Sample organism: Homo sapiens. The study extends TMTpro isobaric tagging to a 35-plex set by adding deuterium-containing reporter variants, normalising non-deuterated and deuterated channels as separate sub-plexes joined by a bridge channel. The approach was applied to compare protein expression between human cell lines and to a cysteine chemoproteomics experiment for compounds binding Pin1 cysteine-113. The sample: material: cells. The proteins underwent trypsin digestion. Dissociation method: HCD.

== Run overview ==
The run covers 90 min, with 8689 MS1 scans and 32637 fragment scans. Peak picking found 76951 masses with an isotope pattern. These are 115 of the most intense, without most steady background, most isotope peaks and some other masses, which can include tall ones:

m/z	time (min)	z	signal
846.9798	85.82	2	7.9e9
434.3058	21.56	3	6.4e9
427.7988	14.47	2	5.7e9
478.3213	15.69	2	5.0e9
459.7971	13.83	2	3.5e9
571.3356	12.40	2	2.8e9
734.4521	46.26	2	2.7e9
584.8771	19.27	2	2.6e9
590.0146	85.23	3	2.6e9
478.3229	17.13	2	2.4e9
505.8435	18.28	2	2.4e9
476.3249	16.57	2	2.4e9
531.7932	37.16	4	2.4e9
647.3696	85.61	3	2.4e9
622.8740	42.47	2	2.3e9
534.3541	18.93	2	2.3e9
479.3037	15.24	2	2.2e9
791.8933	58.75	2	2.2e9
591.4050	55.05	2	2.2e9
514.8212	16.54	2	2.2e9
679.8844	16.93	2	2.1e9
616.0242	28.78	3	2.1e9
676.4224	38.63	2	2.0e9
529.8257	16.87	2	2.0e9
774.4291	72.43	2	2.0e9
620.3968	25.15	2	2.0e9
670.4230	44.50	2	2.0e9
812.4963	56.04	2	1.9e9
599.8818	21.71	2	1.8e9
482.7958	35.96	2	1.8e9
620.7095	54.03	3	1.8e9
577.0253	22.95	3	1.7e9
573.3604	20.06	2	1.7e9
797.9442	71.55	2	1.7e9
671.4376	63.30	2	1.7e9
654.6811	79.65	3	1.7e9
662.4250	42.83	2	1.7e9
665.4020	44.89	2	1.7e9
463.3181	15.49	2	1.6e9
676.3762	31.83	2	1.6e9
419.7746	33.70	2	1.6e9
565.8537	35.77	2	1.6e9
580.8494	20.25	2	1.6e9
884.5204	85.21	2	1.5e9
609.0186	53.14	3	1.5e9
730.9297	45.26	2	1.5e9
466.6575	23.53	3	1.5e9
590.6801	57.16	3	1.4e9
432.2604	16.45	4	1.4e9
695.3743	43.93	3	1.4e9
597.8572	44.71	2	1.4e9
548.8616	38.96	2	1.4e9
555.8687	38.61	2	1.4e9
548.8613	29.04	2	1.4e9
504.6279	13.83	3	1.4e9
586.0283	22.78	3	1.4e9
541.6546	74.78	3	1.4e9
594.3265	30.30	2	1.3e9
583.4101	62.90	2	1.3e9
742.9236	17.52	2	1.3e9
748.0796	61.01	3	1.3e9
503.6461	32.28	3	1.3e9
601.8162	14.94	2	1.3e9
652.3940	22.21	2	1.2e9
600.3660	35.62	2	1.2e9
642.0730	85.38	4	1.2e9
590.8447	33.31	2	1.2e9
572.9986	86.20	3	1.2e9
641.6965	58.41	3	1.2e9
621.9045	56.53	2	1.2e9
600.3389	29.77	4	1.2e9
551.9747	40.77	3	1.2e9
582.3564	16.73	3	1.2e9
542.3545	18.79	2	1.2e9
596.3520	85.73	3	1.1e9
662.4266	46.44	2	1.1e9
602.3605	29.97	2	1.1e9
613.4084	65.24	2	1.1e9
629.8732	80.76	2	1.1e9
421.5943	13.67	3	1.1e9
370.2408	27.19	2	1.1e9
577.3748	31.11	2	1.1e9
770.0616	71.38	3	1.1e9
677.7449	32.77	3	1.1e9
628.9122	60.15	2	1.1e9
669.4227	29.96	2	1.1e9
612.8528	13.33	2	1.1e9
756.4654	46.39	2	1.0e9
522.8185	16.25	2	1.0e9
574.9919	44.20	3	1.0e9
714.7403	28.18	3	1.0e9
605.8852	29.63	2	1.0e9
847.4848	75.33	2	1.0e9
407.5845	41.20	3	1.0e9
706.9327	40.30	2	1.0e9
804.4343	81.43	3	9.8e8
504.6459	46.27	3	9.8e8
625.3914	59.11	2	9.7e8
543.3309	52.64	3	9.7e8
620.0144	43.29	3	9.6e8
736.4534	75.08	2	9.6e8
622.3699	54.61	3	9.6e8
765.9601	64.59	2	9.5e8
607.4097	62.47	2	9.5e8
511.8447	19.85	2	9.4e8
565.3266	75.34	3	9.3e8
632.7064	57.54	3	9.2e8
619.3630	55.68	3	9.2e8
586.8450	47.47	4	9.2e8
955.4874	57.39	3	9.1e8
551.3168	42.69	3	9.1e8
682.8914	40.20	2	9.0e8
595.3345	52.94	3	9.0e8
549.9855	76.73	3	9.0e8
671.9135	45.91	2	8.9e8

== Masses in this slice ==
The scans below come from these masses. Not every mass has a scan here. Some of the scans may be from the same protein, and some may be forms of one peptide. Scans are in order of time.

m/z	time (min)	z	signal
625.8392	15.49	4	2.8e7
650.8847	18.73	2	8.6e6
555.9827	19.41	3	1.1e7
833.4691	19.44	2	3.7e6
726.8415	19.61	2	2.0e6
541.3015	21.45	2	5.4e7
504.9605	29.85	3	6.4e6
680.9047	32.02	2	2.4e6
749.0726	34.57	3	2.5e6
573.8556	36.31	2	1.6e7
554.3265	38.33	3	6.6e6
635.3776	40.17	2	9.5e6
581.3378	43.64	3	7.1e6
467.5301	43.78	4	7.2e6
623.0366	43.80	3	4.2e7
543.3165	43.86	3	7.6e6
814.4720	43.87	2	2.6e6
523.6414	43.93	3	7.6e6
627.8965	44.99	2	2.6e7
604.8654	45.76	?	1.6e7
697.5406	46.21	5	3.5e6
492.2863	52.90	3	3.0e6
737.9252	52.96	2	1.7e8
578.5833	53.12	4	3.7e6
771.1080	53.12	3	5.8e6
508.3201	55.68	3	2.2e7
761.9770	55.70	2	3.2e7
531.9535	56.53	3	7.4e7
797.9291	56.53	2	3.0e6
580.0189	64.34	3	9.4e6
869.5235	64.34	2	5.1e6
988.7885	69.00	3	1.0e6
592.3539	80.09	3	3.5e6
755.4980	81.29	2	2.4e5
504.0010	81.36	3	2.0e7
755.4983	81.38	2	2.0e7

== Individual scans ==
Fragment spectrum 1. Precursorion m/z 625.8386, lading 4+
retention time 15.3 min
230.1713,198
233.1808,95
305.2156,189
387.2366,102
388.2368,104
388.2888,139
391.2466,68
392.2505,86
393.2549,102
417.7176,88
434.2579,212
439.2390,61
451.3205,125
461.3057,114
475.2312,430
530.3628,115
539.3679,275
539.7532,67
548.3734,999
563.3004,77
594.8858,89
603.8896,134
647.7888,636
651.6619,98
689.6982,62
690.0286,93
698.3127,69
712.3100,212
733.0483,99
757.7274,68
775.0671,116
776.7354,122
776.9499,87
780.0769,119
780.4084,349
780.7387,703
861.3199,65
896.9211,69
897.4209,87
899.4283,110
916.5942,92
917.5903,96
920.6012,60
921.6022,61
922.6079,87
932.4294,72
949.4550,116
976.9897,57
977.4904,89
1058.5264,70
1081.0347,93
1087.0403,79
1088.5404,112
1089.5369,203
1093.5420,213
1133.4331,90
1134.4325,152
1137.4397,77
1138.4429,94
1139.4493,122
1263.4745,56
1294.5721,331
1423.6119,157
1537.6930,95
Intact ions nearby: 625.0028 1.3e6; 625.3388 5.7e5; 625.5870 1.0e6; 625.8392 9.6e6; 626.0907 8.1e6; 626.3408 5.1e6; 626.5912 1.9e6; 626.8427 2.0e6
ID: (+304.21)-EERDDETDEPK(+304.21)PK(+304.21) (confidence 99%)
Interpreted peaks: 451.3205 [y1], 548.3734 [y2], 539.3679 [y4²⁺], 603.8896 [y5²⁺], 689.6982 [y12³⁺], 434.2579 [b1], 563.3004 [b2], 417.7176 [b4²⁺], 949.4550 [b5], 475.2312 [b5²⁺], 539.7532 [b6²⁺], 1294.5721 [b8], 647.7888 [b8²⁺], 1423.6119 [b9], 712.3100 [b9²⁺], 976.9897 [b11²⁺], 651.6619 [b11³⁺], 530.3628 [y2-H2O], 594.8858 [y5-H2O²⁺], 932.4294 [b5-NH3], 305.2156 [cleaved tag], 690.0286 [y12³⁺ iso1], 977.4904 [b11²⁺ iso1]

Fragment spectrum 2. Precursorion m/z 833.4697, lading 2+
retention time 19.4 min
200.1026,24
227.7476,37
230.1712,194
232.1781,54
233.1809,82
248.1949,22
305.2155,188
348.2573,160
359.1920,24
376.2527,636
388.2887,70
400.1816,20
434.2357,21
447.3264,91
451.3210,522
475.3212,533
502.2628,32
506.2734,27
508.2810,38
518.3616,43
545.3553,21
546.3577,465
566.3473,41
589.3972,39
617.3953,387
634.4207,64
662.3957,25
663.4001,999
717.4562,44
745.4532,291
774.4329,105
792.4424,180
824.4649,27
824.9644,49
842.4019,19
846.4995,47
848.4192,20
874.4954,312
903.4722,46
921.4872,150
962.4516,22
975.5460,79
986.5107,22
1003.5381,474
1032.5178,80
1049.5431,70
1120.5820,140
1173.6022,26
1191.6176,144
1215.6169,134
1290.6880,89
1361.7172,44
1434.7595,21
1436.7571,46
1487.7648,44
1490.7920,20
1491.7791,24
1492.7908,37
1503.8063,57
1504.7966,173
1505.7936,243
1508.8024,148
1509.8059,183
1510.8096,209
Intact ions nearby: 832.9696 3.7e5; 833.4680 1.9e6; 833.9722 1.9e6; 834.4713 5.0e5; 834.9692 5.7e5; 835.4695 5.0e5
ID: (+304.21)-AVAAQEEPDK(+304.21) (confidence 99%)
Interpreted peaks: 451.3210 [y1], 566.3473 [y2], 663.4001 [y3], 792.4424 [y4], 921.4872 [y5], 1049.5431 [y6], 1120.5820 [y7], 1191.6176 [y8], 1290.6880 [y9], 376.2527 [b1], 475.3212 [b2], 546.3577 [b3], 617.3953 [b4], 745.4532 [b5], 874.4954 [b6], 1003.5381 [b7], 1215.6169 [b9], 774.4329 [y4-H2O], 903.4722 [y5-H2O], 1032.5178 [y6-NH3], 1173.6022 [y8-H2O], 986.5107 [b7-NH3], 348.2573 [a1], 447.3264 [a2], 518.3616 [a3], 589.3972 [a4], 717.4562 [a5], 846.4995 [a6], 975.5460 [a7], 824.4649 [precursor-H2O²⁺], 200.1026 [int. AQ], 400.1816 [int. AAQE], 305.2155 [cleaved tag], 824.9644 [precursor-H2O²⁺ iso1]

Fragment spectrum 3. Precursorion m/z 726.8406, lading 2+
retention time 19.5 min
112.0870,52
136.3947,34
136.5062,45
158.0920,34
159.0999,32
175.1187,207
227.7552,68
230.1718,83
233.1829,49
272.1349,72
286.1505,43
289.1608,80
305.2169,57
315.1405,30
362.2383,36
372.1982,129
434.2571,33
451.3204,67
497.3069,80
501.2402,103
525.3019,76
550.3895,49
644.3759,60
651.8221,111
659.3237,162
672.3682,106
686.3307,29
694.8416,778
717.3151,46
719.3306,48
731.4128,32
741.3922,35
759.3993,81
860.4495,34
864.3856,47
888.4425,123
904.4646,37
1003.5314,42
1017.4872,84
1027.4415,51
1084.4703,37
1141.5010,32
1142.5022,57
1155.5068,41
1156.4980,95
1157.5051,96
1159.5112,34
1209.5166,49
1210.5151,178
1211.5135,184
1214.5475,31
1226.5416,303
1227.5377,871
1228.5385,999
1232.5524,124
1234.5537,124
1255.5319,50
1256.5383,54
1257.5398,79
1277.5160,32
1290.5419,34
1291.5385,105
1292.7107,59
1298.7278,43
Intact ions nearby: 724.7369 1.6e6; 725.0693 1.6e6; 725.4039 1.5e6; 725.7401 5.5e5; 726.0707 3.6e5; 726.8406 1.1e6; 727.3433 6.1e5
ID: (+304.21)-GYFSEEM(+15.99)NR (confidence 99%)
Interpreted peaks: 175.1187 [y1], 289.1608 [y2], 362.2383 [b1], 525.3019 [b2], 672.3682 [b3], 759.3993 [b4], 888.4425 [b5], 1017.4872 [b6], 158.0920 [y1-NH3], 272.1349 [y2-NH3], 372.1982 [y3-CH4SO], 501.2402 [y4-CH4SO], 717.3151 [y6-CH4SO], 864.3856 [y7-CH4SO], 1027.4415 [y8-CH4SO], 741.3922 [b4-H2O], 497.3069 [a2], 644.3759 [a3], 860.4495 [a5], 694.8416 [precursor-CH4SO²⁺], 112.0870 [imm. R-NH3], 305.2169 [cleaved tag]

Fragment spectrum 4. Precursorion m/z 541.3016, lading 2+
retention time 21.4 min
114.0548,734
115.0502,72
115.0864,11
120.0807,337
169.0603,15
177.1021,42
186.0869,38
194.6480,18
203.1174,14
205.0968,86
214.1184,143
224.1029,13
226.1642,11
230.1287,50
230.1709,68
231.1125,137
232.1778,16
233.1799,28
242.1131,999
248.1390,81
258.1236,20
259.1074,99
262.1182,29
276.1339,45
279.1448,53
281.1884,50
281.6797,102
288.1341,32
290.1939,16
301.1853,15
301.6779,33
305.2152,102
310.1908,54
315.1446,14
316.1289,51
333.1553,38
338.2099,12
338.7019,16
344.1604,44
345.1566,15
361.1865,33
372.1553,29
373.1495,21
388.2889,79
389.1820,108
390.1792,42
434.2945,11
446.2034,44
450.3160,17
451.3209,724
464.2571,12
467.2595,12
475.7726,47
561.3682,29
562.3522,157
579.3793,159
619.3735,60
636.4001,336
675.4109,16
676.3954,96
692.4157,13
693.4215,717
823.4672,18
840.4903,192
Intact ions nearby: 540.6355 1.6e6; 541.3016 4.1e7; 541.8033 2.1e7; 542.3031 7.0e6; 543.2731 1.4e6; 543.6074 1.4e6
ID: (+42.01)-AQFGGQK(+304.21) (confidence 99%)
Interpreted peaks: 451.3209 [y1], 579.3793 [y2], 636.4001 [y3], 693.4215 [y4], 840.4903 [y5], 114.0548 [b1], 242.1131 [b2], 389.1820 [b3], 446.2034 [b4], 434.2945 [y1-NH3], 561.3682 [y2-H2O], 562.3522 [y2-NH3], 619.3735 [y3-NH3], 675.4109 [y4-H2O], 676.3954 [y4-NH3], 338.7019 [y4-NH3²⁺], 823.4672 [y5-NH3], 224.1029 [b2-H2O], 372.1553 [b3-NH3], 214.1184 [a2], 361.1865 [a3], 115.0502 [int. GG], 177.1021 [int. FG-CO], 186.0869 [int. GQ], 205.0968 [int. FG], 248.1390 [int. QF-CO], 262.1182 [int. FGG], 276.1339 [int. QF], 333.1553 [int. QFG], 390.1792 [int. QFGG], 120.0807 [imm. F], 305.2152 [cleaved tag]

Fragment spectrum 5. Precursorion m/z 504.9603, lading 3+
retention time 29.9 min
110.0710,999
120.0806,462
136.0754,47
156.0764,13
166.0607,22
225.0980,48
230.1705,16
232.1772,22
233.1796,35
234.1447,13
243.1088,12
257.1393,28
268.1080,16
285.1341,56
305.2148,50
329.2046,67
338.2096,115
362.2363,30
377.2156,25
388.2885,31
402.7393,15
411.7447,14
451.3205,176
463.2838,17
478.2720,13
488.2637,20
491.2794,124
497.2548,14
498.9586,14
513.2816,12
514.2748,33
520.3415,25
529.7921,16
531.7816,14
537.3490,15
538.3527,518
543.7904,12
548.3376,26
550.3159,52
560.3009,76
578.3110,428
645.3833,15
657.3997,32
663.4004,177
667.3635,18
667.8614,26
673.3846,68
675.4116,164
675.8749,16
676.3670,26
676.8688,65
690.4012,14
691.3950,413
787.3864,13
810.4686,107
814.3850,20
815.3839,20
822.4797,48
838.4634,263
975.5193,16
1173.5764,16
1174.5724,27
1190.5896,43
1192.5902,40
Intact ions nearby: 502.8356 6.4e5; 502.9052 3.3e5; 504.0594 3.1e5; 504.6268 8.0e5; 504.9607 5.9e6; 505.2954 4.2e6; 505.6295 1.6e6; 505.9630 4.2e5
ID: (+304.21)-GESLFHSK(+304.21) (confidence 99%)
Interpreted peaks: 451.3205 [y1], 538.3527 [y2], 675.4116 [y3], 338.2096 [y3²⁺], 822.4797 [y4], 411.7447 [y4²⁺], 362.2363 [b1], 491.2794 [b2], 578.3110 [b3], 691.3950 [b4], 838.4634 [b5], 975.5193 [b6], 488.2637 [b6²⁺], 531.7816 [b7²⁺], 520.3415 [y2-H2O], 657.3997 [y3-H2O], 329.2046 [y3-H2O²⁺], 402.7393 [y4-H2O²⁺], 560.3009 [b3-H2O], 673.3846 [b4-H2O], 463.2838 [a2], 550.3159 [a3], 663.4004 [a4], 810.4686 [a5], 498.9586 [precursor-H2O³⁺], 225.0980 [int. HS], 257.1393 [int. FH-CO], 285.1341 [int. FH], 110.0710 [imm. H], 120.0806 [imm. F], 305.2148 [cleaved tag]

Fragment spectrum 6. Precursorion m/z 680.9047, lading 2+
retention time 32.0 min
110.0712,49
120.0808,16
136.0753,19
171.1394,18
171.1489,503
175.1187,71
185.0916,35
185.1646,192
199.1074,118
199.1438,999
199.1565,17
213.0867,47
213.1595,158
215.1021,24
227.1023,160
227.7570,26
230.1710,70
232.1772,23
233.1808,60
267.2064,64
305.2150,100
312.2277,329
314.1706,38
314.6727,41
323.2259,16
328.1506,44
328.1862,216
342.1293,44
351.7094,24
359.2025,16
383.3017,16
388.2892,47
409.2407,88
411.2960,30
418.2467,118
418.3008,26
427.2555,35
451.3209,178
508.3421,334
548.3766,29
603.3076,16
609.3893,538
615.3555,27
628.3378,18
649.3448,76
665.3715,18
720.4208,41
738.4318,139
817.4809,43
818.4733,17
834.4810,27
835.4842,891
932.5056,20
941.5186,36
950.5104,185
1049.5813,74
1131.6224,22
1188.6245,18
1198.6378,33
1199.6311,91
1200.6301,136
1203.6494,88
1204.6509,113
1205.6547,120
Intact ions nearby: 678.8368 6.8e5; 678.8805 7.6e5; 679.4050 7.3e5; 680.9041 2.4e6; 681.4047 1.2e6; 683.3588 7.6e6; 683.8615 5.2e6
ID: VVIVDPETGK(+304.21) (confidence 99%)
Interpreted peaks: 451.3209 [y1], 508.3421 [y2], 609.3893 [y3], 738.4318 [y4], 835.4842 [y5], 418.2467 [y5²⁺], 950.5104 [y6], 1049.5813 [y7], 199.1438 [b2], 312.2277 [b3], 411.2960 [b4], 720.4208 [y4-H2O], 817.4809 [y5-H2O], 409.2407 [y5-H2O²⁺], 932.5056 [y6-H2O], 171.1489 [a2], 383.3017 [a4], 185.0916 [int. DP-CO], 185.1646 [int. VI-CO], 199.1074 [int. PE-CO], 213.0867 [int. DP], 213.1595 [int. VI], 215.1021 [int. VD], 227.1023 [int. PE], 328.1506 [int. PET], 328.1862 [int. IVD], 342.1293 [int. DPE], 427.2555 [int. VIVD], 305.2150 [cleaved tag]

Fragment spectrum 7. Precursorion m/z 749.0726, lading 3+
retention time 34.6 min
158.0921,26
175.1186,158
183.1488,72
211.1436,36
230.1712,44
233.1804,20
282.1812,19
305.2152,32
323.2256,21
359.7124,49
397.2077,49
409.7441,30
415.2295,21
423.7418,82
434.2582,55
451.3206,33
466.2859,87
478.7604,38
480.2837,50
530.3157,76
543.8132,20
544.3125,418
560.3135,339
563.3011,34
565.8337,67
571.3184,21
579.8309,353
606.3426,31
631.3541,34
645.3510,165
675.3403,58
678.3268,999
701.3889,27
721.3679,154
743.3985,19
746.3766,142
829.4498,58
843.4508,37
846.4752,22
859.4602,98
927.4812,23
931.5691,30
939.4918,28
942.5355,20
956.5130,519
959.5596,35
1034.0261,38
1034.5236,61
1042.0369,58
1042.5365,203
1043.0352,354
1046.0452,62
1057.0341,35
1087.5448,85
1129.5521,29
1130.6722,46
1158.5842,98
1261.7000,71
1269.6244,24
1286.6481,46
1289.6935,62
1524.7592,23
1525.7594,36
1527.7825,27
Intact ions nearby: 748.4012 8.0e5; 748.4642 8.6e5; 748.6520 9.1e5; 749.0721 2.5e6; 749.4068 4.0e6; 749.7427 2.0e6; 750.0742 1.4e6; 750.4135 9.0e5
ID: (+304.21)-RQEQIQAMPLADSQAVR (confidence 99%)
Interpreted peaks: 175.1186 [y1], 560.3135 [y5], 675.3403 [y6], 746.3766 [y7], 859.4602 [y8], 956.5130 [y9], 478.7604 [y9²⁺], 1087.5448 [y10], 1158.5842 [y11], 1286.6481 [y12], 1527.7825 [y14], 359.7124 [b3²⁺], 846.4752 [b4], 423.7418 [b4²⁺], 959.5596 [b5], 480.2837 [b5²⁺], 544.3125 [b6²⁺], 579.8309 [b7²⁺], 1289.6935 [b8], 645.3510 [b8²⁺], 843.4508 [b12²⁺], 158.0921 [y1-NH3], 939.4918 [y9-NH3], 1269.6244 [y12-NH3], 701.3889 [b3-NH3], 829.4498 [b4-NH3], 415.2295 [b4-NH3²⁺], 942.5355 [b5-NH3], 571.3184 [b7-NH3²⁺], 931.5691 [a5], 1261.7000 [a8], 743.3985 [precursor-NH3³⁺], 183.1488 [int. PL-CO], 211.1436 [int. PL], 282.1812 [int. PLA], 397.2077 [int. PLAD], 305.2152 [cleaved tag]

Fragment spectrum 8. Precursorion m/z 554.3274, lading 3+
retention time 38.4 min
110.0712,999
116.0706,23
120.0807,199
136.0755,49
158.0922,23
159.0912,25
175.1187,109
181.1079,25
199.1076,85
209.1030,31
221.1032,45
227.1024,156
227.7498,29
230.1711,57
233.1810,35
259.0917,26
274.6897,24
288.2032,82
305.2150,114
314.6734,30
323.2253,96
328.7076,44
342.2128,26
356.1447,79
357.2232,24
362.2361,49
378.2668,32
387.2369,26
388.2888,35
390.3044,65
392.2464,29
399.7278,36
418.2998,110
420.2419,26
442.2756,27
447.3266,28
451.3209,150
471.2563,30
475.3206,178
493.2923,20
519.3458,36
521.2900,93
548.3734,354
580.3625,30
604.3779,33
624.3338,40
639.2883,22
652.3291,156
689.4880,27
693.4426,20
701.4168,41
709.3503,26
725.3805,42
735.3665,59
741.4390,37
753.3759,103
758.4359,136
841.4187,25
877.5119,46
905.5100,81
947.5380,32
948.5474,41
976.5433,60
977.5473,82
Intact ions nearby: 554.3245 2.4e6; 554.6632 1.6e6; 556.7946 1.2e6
ID: (+304.21)-GLPEGFAHPK(+304.21) (confidence 99%)
Interpreted peaks: 451.3209 [y1], 548.3734 [y2], 274.6897 [y2²⁺], 362.2361 [b1], 475.3206 [b2], 701.4168 [b4], 758.4359 [b5], 905.5100 [b6], 976.5433 [b7], 447.3266 [a2], 877.5119 [a6], 948.5474 [a7], 181.1079 [int. AH-CO], 199.1076 [int. PE-CO], 209.1030 [int. AH], 227.1024 [int. PE], 639.2883 [int. PEGFAH], 110.0712 [imm. H], 120.0807 [imm. F], 305.2150 [cleaved tag]

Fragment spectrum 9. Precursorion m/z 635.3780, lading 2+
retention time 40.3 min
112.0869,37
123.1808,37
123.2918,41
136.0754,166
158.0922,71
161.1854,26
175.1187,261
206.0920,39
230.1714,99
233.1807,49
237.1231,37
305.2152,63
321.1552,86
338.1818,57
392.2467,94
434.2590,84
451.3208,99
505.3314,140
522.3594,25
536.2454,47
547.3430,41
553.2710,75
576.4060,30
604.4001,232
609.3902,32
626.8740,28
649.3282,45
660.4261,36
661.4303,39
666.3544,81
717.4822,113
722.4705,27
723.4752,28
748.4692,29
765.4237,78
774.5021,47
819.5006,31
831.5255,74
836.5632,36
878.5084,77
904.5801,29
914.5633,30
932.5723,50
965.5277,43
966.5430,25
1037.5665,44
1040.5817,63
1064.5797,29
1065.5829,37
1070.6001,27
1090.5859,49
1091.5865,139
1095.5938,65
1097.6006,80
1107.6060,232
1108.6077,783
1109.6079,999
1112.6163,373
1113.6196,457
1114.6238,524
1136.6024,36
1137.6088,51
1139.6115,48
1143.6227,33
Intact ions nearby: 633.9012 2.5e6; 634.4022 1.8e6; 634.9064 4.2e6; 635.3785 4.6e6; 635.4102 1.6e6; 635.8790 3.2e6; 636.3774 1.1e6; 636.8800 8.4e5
ID: (+304.21)-SLVLGGTYR (confidence 99%)
Interpreted peaks: 175.1187 [y1], 338.1818 [y2], 553.2710 [y5], 666.3544 [y6], 765.4237 [y7], 878.5084 [y8], 392.2467 [b1], 505.3314 [b2], 604.4001 [b3], 717.4822 [b4], 774.5021 [b5], 831.5255 [b6], 932.5723 [b7], 158.0922 [y1-NH3], 321.1552 [y2-NH3], 536.2454 [y5-NH3], 649.3282 [y6-NH3], 914.5633 [b7-H2O], 576.4060 [a3], 904.5801 [a7], 112.0869 [imm. R-NH3], 136.0754 [imm. Y], 305.2152 [cleaved tag]

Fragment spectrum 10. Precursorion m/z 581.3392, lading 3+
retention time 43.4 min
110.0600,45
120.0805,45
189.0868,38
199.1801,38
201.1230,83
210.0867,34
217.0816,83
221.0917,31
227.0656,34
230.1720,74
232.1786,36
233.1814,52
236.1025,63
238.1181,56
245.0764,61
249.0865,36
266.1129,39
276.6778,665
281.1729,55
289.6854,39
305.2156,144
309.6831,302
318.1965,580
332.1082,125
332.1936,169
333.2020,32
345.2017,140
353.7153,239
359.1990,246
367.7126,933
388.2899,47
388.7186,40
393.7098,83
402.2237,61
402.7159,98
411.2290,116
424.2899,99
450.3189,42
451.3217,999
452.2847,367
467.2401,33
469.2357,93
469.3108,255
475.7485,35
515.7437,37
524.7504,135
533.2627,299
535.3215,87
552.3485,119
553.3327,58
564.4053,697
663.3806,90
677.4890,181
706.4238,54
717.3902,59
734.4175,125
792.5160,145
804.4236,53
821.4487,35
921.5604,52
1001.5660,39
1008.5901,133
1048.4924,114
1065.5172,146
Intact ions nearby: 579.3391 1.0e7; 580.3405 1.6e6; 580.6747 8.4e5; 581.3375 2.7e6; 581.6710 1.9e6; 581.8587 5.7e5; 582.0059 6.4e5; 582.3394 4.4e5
ID: no confident match

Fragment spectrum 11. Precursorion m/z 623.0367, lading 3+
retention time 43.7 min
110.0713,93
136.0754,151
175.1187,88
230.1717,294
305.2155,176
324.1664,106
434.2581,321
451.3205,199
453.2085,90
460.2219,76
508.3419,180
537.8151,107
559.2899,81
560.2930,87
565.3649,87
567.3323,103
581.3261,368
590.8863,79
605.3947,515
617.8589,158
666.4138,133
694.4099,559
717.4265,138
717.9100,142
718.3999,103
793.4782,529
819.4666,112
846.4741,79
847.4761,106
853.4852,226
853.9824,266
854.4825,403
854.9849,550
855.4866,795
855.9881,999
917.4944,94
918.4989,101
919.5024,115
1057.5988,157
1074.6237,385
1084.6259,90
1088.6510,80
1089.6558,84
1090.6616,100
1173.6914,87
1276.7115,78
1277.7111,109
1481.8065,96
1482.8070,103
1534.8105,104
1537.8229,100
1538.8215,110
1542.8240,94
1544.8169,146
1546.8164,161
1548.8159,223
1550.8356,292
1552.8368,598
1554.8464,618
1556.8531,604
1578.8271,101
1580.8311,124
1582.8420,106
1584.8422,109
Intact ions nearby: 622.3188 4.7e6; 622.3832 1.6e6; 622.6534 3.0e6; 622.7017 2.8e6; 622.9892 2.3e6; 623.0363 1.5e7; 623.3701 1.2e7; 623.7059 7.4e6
ID: (+304.21)-EFLVPSREPGK(+304.21) (confidence 99%)
Interpreted peaks: 451.3205 [y1], 508.3419 [y2], 605.3947 [y3], 1074.6237 [y7], 537.8151 [y7²⁺], 1173.6914 [y8], 717.4265 [y10²⁺], 434.2581 [b1], 581.3261 [b2], 694.4099 [b3], 793.4782 [b4], 567.3323 [b7²⁺], 1057.5988 [y7-NH3], 666.4138 [a3], 305.2155 [cleaved tag]

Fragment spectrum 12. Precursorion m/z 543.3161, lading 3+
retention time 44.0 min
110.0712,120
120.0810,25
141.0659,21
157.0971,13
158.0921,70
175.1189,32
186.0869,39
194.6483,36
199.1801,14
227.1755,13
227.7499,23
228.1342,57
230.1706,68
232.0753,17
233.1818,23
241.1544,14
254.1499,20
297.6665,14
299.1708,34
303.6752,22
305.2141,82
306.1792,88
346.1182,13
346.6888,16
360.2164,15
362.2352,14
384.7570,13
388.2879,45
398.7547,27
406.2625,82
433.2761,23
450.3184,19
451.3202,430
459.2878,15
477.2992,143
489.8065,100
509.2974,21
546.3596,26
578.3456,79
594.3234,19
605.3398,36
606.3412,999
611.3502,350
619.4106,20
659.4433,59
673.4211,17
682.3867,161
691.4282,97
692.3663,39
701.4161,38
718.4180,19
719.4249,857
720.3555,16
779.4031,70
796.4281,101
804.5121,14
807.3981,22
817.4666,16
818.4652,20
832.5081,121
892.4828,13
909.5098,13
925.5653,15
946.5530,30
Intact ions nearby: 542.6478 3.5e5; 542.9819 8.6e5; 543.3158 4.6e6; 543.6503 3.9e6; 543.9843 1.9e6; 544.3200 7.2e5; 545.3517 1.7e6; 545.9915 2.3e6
ID: (+304.21)-TAELLNAC(+57.02)K(+304.21) (confidence 99%)
Interpreted peaks: 451.3202 [y1], 611.3502 [y2], 306.1792 [y2²⁺], 682.3867 [y3], 796.4281 [y4], 909.5098 [y5], 406.2625 [b1], 477.2992 [b2], 606.3412 [b3], 719.4249 [b4], 832.5081 [b5], 946.5530 [b6], 594.3234 [y2-NH3], 297.6665 [y2-NH3²⁺], 779.4031 [y4-NH3], 892.4828 [y5-NH3], 459.2878 [b2-H2O], 701.4161 [b4-H2O], 578.3456 [a3], 691.4282 [a4], 804.5121 [a5], 158.0921 [int. NA-CO], 186.0869 [int. NA], 199.1801 [int. LL-CO], 227.1755 [int. LL], 228.1342 [int. LN], 232.0753 [int. AC(+57.02)], 299.1708 [int. LNA], 346.1182 [int. NAC(+57.02)], 305.2141 [cleaved tag]

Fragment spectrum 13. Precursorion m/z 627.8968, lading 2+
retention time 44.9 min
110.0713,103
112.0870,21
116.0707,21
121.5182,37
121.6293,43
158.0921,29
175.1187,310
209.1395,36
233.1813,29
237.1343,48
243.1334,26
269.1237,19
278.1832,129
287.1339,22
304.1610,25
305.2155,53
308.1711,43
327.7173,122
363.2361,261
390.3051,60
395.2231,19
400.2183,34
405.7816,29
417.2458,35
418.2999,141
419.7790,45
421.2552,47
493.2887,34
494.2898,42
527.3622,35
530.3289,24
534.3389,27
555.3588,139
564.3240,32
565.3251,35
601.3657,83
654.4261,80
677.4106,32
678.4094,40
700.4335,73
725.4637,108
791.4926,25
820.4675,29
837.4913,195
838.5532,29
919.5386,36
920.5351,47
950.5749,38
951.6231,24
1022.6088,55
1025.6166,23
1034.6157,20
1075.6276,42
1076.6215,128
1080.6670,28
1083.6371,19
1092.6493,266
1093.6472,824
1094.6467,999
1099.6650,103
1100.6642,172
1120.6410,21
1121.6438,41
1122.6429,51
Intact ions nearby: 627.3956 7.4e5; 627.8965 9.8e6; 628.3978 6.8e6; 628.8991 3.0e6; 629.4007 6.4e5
ID: (+304.21)-LHVAILER (confidence 99%)
Interpreted peaks: 175.1187 [y1], 304.1610 [y2], 417.2458 [y3], 530.3289 [y4], 601.3657 [y5], 700.4335 [y6], 837.4913 [y7], 418.2999 [b1], 555.3588 [b2], 654.4261 [b3], 725.4637 [b4], 363.2361 [b4²⁺], 838.5532 [b5], 419.7790 [b5²⁺], 951.6231 [b6], 1080.6670 [b7], 158.0921 [y1-NH3], 287.1339 [y2-NH3], 400.2183 [y3-NH3], 820.4675 [y7-NH3], 390.3051 [a1], 527.3622 [a2], 308.1711 [int. HVA], 421.2552 [int. HVAI], 110.0713 [imm. H], 112.0870 [imm. R-NH3], 305.2155 [cleaved tag]

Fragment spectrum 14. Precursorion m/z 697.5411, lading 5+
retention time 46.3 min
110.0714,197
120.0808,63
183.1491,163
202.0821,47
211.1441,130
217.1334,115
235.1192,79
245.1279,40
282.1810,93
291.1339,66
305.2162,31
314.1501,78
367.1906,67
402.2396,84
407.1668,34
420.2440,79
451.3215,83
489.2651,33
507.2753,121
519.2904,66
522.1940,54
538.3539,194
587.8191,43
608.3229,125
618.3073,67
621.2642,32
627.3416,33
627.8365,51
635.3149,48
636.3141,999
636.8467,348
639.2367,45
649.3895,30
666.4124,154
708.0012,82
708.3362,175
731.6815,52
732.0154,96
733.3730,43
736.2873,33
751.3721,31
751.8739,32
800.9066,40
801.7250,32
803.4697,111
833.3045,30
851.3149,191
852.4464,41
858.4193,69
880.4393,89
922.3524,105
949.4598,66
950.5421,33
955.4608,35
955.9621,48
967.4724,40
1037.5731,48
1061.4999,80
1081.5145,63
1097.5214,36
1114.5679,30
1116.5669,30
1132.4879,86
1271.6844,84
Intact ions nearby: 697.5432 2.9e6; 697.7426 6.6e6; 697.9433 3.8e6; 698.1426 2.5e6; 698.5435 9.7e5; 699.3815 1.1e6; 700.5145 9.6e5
ID: (+304.21)-DSEPFSNPLAPDGHDVDDPHSFHQSK(+304.21) (confidence 99%)
Interpreted peaks: 451.3215 [y1], 538.3539 [y2], 666.4124 [y3], 803.4697 [y4], 402.2396 [y4²⁺], 950.5421 [y5], 1037.5731 [y6], 519.2904 [y6²⁺], 587.8191 [y7²⁺], 1271.6844 [y8], 751.3721 [y10²⁺], 800.9066 [y11²⁺], 858.4193 [y12²⁺], 618.3073 [y13³⁺], 955.4608 [y14²⁺], 1061.4999 [y16²⁺], 708.0012 [y16³⁺], 731.6815 [y17³⁺], 801.7250 [y19³⁺], 420.2440 [b1], 507.2753 [b2], 636.3141 [b3], 733.3730 [b4], 880.4393 [b5], 967.4724 [b6], 1081.5145 [b7], 649.3895 [y3-NH3], 627.3416 [y8-H2O²⁺], 627.8365 [y8-NH3²⁺], 489.2651 [b2-H2O], 949.4598 [b6-H2O], 608.3229 [a3], 852.4464 [a5], 183.1491 [int. PL-CO], 202.0821 [int. SN], 211.1441 [int. PL], 217.1334 [int. PF-CO], 235.1192 [int. PH], 245.1279 [int. PF], 282.1810 [int. PLA], 407.1668 [int. PDGH], 522.1940 [int. PDGHD], 621.2642 [int. PDGHDV], 110.0714 [imm. H], 120.0808 [imm. F], 305.2162 [cleaved tag], 708.3362 [y16³⁺ iso1], 732.0154 [y17³⁺ iso1], 751.8739 [y10²⁺ iso1], 955.9621 [y14²⁺ iso1]

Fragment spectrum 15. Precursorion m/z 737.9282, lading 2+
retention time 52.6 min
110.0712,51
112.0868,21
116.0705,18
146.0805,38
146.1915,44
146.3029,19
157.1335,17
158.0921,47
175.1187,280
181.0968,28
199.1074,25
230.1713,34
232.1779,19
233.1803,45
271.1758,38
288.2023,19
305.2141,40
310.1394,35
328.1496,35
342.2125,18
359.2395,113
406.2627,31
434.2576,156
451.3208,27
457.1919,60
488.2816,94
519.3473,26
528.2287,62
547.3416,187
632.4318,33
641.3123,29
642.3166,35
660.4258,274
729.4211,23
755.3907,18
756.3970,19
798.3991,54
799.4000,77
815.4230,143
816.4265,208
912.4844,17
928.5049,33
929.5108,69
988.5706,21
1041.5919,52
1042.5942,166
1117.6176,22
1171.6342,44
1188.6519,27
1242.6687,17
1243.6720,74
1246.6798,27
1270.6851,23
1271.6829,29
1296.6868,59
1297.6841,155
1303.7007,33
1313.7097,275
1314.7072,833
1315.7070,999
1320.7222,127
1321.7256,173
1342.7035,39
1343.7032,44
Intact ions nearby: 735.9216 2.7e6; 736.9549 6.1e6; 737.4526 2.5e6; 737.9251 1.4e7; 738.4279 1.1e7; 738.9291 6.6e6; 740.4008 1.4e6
ID: (+304.21)-ELIPTEEALR (confidence 99%)
Interpreted peaks: 175.1187 [y1], 288.2023 [y2], 359.2395 [y3], 488.2816 [y4], 815.4230 [y7], 928.5049 [y8], 1041.5919 [y9], 434.2576 [b1], 547.3416 [b2], 660.4258 [b3], 158.0921 [y1-NH3], 271.1758 [y2-NH3], 342.2125 [y3-NH3], 798.3991 [y7-NH3], 406.2627 [a1], 519.3473 [a2], 632.4318 [a3], 310.1394 [int. PTE-H2O], 328.1496 [int. PTE], 457.1919 [int. PTEE], 528.2287 [int. PTEEA], 641.3123 [int. PTEEAL], 112.0868 [imm. R-NH3], 305.2141 [cleaved tag]

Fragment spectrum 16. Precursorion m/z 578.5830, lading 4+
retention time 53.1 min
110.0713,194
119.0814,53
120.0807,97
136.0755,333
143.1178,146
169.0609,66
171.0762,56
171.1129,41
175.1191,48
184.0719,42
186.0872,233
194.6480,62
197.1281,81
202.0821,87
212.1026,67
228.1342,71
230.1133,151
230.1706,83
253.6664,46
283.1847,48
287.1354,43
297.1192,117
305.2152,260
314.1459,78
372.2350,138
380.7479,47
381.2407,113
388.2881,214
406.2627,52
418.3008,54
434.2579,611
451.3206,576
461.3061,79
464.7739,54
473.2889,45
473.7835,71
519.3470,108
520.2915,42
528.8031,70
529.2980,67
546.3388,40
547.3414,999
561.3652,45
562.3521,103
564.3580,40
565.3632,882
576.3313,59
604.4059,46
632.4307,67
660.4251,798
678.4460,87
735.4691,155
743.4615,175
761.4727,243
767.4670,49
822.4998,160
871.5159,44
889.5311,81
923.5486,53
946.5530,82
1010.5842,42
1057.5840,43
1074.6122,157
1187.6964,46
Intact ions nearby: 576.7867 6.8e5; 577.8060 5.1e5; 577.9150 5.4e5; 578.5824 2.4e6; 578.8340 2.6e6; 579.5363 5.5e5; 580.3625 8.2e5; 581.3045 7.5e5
ID: (+304.21)-EILTQGQINSTSGLNK(+304.21) (confidence 99%)
Interpreted peaks: 451.3206 [y1], 565.3632 [y2], 283.1847 [y2²⁺], 678.4460 [y3], 735.4691 [y4], 822.4998 [y5], 923.5486 [y6], 1010.5842 [y7], 434.2579 [b1], 547.3414 [b2], 660.4251 [b3], 761.4727 [b4], 889.5311 [b5], 946.5530 [b6], 1074.6122 [b7], 1187.6964 [b8], 743.4615 [b4-H2O], 871.5159 [b5-H2O], 1057.5840 [b7-NH3], 406.2627 [a1], 519.3470 [a2], 632.4307 [a3], 143.1178 [int. GL-CO], 171.1129 [int. GL], 184.0719 [int. NS-H2O], 186.0872 [int. QG], 202.0821 [int. NS], 212.1026 [int. TQ-H2O], 228.1342 [int. IN], 230.1133 [int. TQ], 287.1354 [int. TQG], 314.1459 [int. QGQ], 305.2152 [cleaved tag]

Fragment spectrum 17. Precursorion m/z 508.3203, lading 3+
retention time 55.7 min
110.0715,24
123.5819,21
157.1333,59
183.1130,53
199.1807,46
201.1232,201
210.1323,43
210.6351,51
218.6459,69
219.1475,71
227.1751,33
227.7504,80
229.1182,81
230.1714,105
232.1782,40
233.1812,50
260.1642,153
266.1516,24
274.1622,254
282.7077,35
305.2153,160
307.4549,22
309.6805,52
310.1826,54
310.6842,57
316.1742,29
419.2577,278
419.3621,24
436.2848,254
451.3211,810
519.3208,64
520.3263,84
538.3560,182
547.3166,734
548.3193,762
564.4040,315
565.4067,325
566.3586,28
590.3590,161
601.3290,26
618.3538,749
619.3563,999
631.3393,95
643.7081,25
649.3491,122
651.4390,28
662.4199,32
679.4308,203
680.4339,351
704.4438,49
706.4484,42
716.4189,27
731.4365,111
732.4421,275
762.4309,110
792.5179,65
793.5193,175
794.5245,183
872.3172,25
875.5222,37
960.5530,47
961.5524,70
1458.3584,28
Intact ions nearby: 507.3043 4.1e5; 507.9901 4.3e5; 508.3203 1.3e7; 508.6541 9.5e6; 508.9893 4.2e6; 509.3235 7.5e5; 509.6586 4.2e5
ID: (+304.21)-NQAILDLK(+304.21) (confidence 99%)
Interpreted peaks: 451.3211 [y1], 564.4040 [y2], 282.7077 [y2²⁺], 679.4308 [y3], 792.5179 [y4], 419.2577 [b1], 547.3166 [b2], 618.3538 [b3], 731.4365 [b4], 601.3290 [b3-NH3], 519.3208 [a2], 590.3590 [a3], 305.2153 [cleaved tag]

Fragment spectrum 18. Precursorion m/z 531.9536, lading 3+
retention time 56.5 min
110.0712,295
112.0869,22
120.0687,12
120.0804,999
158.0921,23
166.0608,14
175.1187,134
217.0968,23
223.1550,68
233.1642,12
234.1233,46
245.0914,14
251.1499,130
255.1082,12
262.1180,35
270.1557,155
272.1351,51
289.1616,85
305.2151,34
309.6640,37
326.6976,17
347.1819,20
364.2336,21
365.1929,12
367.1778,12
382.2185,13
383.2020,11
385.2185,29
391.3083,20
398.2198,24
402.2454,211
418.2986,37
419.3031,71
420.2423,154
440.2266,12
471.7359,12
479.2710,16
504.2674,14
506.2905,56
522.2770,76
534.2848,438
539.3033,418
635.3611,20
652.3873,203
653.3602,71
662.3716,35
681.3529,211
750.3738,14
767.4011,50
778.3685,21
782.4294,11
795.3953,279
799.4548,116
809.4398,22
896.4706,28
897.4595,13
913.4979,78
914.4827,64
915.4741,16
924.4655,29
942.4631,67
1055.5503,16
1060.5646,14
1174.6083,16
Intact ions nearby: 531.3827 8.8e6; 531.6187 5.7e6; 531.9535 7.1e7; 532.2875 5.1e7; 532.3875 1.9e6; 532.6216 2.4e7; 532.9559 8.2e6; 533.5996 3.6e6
ID: (+304.21)-DNFNFLHLNR (confidence 99%)
Interpreted peaks: 175.1187 [y1], 289.1616 [y2], 402.2454 [y3], 539.3033 [y4], 270.1557 [y4²⁺], 652.3873 [y5], 326.6976 [y5²⁺], 799.4548 [y6], 913.4979 [y7], 1060.5646 [y8], 1174.6083 [y9], 420.2423 [b1], 534.2848 [b2], 681.3529 [b3], 795.3953 [b4], 942.4631 [b5], 1055.5503 [b6], 158.0921 [y1-NH3], 272.1351 [y2-NH3], 385.2185 [y3-NH3], 522.2770 [y4-NH3], 635.3611 [y5-NH3], 782.4294 [y6-NH3], 896.4706 [y7-NH3], 778.3685 [b4-NH3], 506.2905 [a2], 767.4011 [a4], 223.1550 [int. LH-CO], 234.1233 [int. NF-CO], 251.1499 [int. LH], 262.1180 [int. NF], 364.2336 [int. LHL], 365.1929 [int. HLN], 398.2198 [int. FLH], 110.0712 [imm. H], 112.0869 [imm. R-NH3], 120.0804 [imm. F], 305.2151 [cleaved tag]

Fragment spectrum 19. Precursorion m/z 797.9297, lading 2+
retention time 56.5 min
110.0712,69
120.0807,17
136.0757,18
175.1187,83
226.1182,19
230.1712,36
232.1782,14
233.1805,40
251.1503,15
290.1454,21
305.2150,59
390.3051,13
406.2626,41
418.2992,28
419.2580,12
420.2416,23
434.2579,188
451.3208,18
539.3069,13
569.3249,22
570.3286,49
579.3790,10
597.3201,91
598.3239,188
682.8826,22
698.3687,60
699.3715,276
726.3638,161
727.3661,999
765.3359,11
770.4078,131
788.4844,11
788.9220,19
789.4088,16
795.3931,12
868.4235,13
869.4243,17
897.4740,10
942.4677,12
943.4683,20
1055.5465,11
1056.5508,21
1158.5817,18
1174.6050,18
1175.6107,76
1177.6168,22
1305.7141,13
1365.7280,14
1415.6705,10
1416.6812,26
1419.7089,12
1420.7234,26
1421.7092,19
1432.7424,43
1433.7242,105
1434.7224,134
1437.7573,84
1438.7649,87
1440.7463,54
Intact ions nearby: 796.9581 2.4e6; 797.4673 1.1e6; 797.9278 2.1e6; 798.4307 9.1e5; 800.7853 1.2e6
ID: (+304.21)-DNFNFLHLNR with an M+1 precursor (confidence 65%)
Interpreted peaks: 175.1187 [y1], 539.3069 [y4], 1174.6050 [y9], 420.2416 [b1], 795.3931 [b4], 942.4677 [b5], 1055.5465 [b6], 1305.7141 [b8], 1419.7089 [b9], 788.9220 [precursor-NH3²⁺], 110.0712 [imm. H], 120.0807 [imm. F], 305.2150 [cleaved tag], 943.4683 [b5 iso1], 1056.5508 [b6 iso1], 1175.6107 [y9 iso1], 1420.7234 [b9 iso1]

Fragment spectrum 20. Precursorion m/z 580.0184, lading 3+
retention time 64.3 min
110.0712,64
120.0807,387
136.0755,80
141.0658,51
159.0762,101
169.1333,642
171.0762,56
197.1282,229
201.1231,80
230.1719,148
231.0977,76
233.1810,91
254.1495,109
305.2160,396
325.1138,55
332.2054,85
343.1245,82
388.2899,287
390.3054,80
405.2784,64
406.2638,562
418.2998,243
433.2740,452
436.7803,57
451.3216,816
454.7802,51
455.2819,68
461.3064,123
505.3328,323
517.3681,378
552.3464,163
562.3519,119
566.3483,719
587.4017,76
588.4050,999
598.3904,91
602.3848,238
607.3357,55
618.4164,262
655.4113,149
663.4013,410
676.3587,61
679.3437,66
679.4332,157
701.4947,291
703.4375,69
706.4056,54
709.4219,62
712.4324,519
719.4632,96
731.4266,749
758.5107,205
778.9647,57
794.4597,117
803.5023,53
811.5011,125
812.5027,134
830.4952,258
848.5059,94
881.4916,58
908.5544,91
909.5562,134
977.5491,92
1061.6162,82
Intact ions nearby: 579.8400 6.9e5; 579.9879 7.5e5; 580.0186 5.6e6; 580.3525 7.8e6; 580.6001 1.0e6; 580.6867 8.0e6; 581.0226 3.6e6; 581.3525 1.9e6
ID: (+304.21)-TPVEVPVGGFK(+304.21) (confidence 99%)
Interpreted peaks: 451.3216 [y1], 598.3904 [y2], 655.4113 [y3], 712.4324 [y4], 811.5011 [y5], 908.5544 [y6], 454.7802 [y6²⁺], 406.2638 [b1], 602.3848 [b3], 731.4266 [b4], 830.4952 [b5], 703.4375 [a4], 254.1495 [int. PVG], 120.0807 [imm. F], 305.2160 [cleaved tag]

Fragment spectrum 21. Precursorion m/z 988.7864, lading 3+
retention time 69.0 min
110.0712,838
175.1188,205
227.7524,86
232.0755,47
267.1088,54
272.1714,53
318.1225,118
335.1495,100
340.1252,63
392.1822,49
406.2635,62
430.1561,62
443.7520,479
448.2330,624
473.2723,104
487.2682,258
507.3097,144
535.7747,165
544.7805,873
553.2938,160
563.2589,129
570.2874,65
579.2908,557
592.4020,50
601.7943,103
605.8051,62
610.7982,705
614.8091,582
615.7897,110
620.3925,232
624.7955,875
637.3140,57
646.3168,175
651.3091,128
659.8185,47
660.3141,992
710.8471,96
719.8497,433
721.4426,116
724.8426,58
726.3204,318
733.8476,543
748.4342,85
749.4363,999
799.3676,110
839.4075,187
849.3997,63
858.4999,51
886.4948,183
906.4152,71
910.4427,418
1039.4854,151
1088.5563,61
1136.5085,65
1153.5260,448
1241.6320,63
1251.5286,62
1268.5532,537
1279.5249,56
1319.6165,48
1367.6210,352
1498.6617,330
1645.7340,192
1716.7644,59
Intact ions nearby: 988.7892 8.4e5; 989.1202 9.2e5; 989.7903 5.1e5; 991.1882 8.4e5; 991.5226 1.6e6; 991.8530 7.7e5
ID: unassigned

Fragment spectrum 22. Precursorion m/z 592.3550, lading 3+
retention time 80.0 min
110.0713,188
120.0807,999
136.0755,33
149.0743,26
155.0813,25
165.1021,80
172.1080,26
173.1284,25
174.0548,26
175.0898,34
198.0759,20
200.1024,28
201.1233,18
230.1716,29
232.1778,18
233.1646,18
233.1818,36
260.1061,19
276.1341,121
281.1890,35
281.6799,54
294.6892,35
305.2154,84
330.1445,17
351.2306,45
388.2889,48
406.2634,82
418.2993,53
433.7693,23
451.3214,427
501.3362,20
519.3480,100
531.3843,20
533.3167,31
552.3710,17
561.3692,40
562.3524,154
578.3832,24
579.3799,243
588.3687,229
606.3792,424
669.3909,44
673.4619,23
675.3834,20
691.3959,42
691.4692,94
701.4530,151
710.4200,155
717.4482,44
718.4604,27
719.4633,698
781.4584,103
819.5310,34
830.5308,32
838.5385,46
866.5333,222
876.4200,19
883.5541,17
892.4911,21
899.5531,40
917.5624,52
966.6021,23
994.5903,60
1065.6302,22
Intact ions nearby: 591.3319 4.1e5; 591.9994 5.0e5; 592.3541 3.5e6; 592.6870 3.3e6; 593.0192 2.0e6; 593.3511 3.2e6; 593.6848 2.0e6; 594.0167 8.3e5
ID: (+304.21)-TISLFQAMQK(+304.21) (confidence 90%)
Interpreted peaks: 451.3214 [y1], 579.3799 [y2], 710.4200 [y3], 781.4584 [y4], 406.2634 [b1], 519.3480 [b2], 606.3792 [b3], 719.4633 [b4], 866.5333 [b5], 994.5903 [b6], 1065.6302 [b7], 561.3692 [y2-H2O], 562.3524 [y2-NH3], 281.6799 [y2-NH3²⁺], 892.4911 [y5-NH3], 501.3362 [b2-H2O], 588.3687 [b3-H2O], 701.4530 [b4-H2O], 578.3832 [a3], 691.4692 [a4], 838.5385 [a5], 966.6021 [a6], 172.1080 [int. QA-CO], 173.1284 [int. IS-CO], 200.1024 [int. QA], 201.1233 [int. IS], 260.1061 [int. MQ], 276.1341 [int. FQ], 120.0807 [imm. F], 305.2154 [cleaved tag]

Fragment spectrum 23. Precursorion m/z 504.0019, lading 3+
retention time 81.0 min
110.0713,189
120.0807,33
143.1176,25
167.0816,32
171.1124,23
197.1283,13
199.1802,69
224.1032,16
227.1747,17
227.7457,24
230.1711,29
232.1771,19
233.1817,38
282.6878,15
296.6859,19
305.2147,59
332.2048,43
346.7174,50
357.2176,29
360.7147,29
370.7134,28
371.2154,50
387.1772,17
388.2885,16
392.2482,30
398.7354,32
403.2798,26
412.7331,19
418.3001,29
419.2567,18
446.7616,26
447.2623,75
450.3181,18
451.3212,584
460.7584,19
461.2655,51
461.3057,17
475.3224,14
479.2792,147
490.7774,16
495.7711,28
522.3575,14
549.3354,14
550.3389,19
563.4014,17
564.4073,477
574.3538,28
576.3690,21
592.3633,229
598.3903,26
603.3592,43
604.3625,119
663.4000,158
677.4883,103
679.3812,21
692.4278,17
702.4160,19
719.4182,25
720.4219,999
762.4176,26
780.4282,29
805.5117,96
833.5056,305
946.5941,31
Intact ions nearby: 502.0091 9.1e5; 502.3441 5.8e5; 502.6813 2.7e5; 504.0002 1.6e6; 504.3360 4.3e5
ID: (+304.21)-SSIAGLLLK(+304.21) (confidence 99%)
Interpreted peaks: 451.3212 [y1], 564.4073 [y2], 677.4883 [y3], 392.2482 [b1], 479.2792 [b2], 592.3633 [b3], 663.4000 [b4], 720.4219 [b5], 833.5056 [b6], 946.5941 [b7], 461.2655 [b2-H2O], 574.3538 [b3-H2O], 702.4160 [b5-H2O], 692.4278 [a5], 805.5117 [a6], 143.1176 [int. GL-CO], 171.1124 [int. GL], 199.1802 [int. LL-CO], 227.1747 [int. LL], 305.2147 [cleaved tag]

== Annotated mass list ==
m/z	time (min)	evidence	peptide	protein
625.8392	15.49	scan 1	(+304.21)-EERDDETDEPK(+304.21)PK(+304.21)	CCAR1
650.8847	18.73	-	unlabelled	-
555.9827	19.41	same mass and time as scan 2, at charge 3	(+304.21)-AVAAQEEPDK(+304.21)	RSBN1
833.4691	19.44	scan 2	(+304.21)-AVAAQEEPDK(+304.21)	RSBN1
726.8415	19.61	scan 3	(+304.21)-GYFSEEM(+15.99)NR	PLEC
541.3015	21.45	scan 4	(+42.01)-AQFGGQK(+304.21)	CCAR1
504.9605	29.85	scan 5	(+304.21)-GESLFHSK(+304.21)	EPCAM
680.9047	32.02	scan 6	VVIVDPETGK(+304.21)	PLEC
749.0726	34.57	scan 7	(+304.21)-RQEQIQAMPLADSQAVR	PLEC
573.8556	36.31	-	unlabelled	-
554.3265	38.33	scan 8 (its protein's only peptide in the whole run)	(+304.21)-GLPEGFAHPK(+304.21)	SQOR (rests on one peptide)
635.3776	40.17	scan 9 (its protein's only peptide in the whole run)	(+304.21)-SLVLGGTYR	FBXL12 (rests on one peptide)
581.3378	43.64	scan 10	unlabelled	-
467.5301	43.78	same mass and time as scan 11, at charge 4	(+304.21)-EFLVPSREPGK(+304.21)	DARS2
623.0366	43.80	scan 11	(+304.21)-EFLVPSREPGK(+304.21)	DARS2
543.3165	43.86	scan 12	(+304.21)-TAELLNAC(+57.02)K(+304.21)	DARS2
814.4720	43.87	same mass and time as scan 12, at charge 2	(+304.21)-TAELLNAC(+57.02)K(+304.21)	DARS2
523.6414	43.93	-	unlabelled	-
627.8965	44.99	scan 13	(+304.21)-LHVAILER	PLEC
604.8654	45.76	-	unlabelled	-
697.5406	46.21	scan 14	(+304.21)-DSEPFSNPLAPDGHDVDDPHSFHQSK(+304.21)	IK
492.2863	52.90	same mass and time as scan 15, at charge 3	(+304.21)-ELIPTEEALR	PLEC
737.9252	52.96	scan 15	(+304.21)-ELIPTEEALR	PLEC
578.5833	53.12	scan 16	(+304.21)-EILTQGQINSTSGLNK(+304.21)	RSBN1
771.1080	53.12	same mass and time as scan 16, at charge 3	(+304.21)-EILTQGQINSTSGLNK(+304.21)	RSBN1
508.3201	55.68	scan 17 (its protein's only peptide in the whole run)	(+304.21)-NQAILDLK(+304.21)	PCBD2 (rests on one peptide)
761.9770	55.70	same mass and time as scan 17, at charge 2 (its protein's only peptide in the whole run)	(+304.21)-NQAILDLK(+304.21)	PCBD2 (rests on one peptide)
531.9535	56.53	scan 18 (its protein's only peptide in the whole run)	(+304.21)-DNFNFLHLNR	ATAD2 (rests on one peptide)
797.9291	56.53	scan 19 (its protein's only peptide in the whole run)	(+304.21)-DNFNFLHLNR with an M+1 precursor (uncertain)	ATAD2, if the peptide is right (rests on one peptide)
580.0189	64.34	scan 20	(+304.21)-TPVEVPVGGFK(+304.21)	PLEC
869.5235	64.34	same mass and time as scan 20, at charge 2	(+304.21)-TPVEVPVGGFK(+304.21)	PLEC
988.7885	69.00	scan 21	unlabelled	-
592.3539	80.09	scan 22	(+304.21)-TISLFQAMQK(+304.21)	PLEC
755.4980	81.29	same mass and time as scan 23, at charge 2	(+304.21)-SSIAGLLLK(+304.21)	PLEC
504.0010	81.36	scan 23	(+304.21)-SSIAGLLLK(+304.21)	PLEC
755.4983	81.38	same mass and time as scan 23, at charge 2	(+304.21)-SSIAGLLLK(+304.21)	PLEC

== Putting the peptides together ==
- Scans 1 and 4: 2 peptides of Cell division cycle and apoptosis regulator protein 1 (CCAR1, Q8IX12). These scans cover residues 2-8 and 816-828 of its 1150 residues.
- Scans 2 and 16: 2 peptides of Lysine-specific demethylase 9 (RSBN1, Q5VWQ0). These scans cover residues 61-70 and 291-306 of its 802 residues.
- Scans 3, 6, 7, 13, 15, 20, 22 and 23: 8 peptides of Plectin (PLEC, Q15149). These scans cover residues 510-517, 1366-1382, 2833-2841, 3374-3384, 3581-3590, 3629-3637, 3926-3935 and 4278-4287 of its 4684 residues.
- Scans 11 and 12: 2 peptides of Aspartate--tRNA ligase, mitochondrial (DARS2, Q6PI48). These scans cover residues 145-153 and 225-235 of its 645 residues.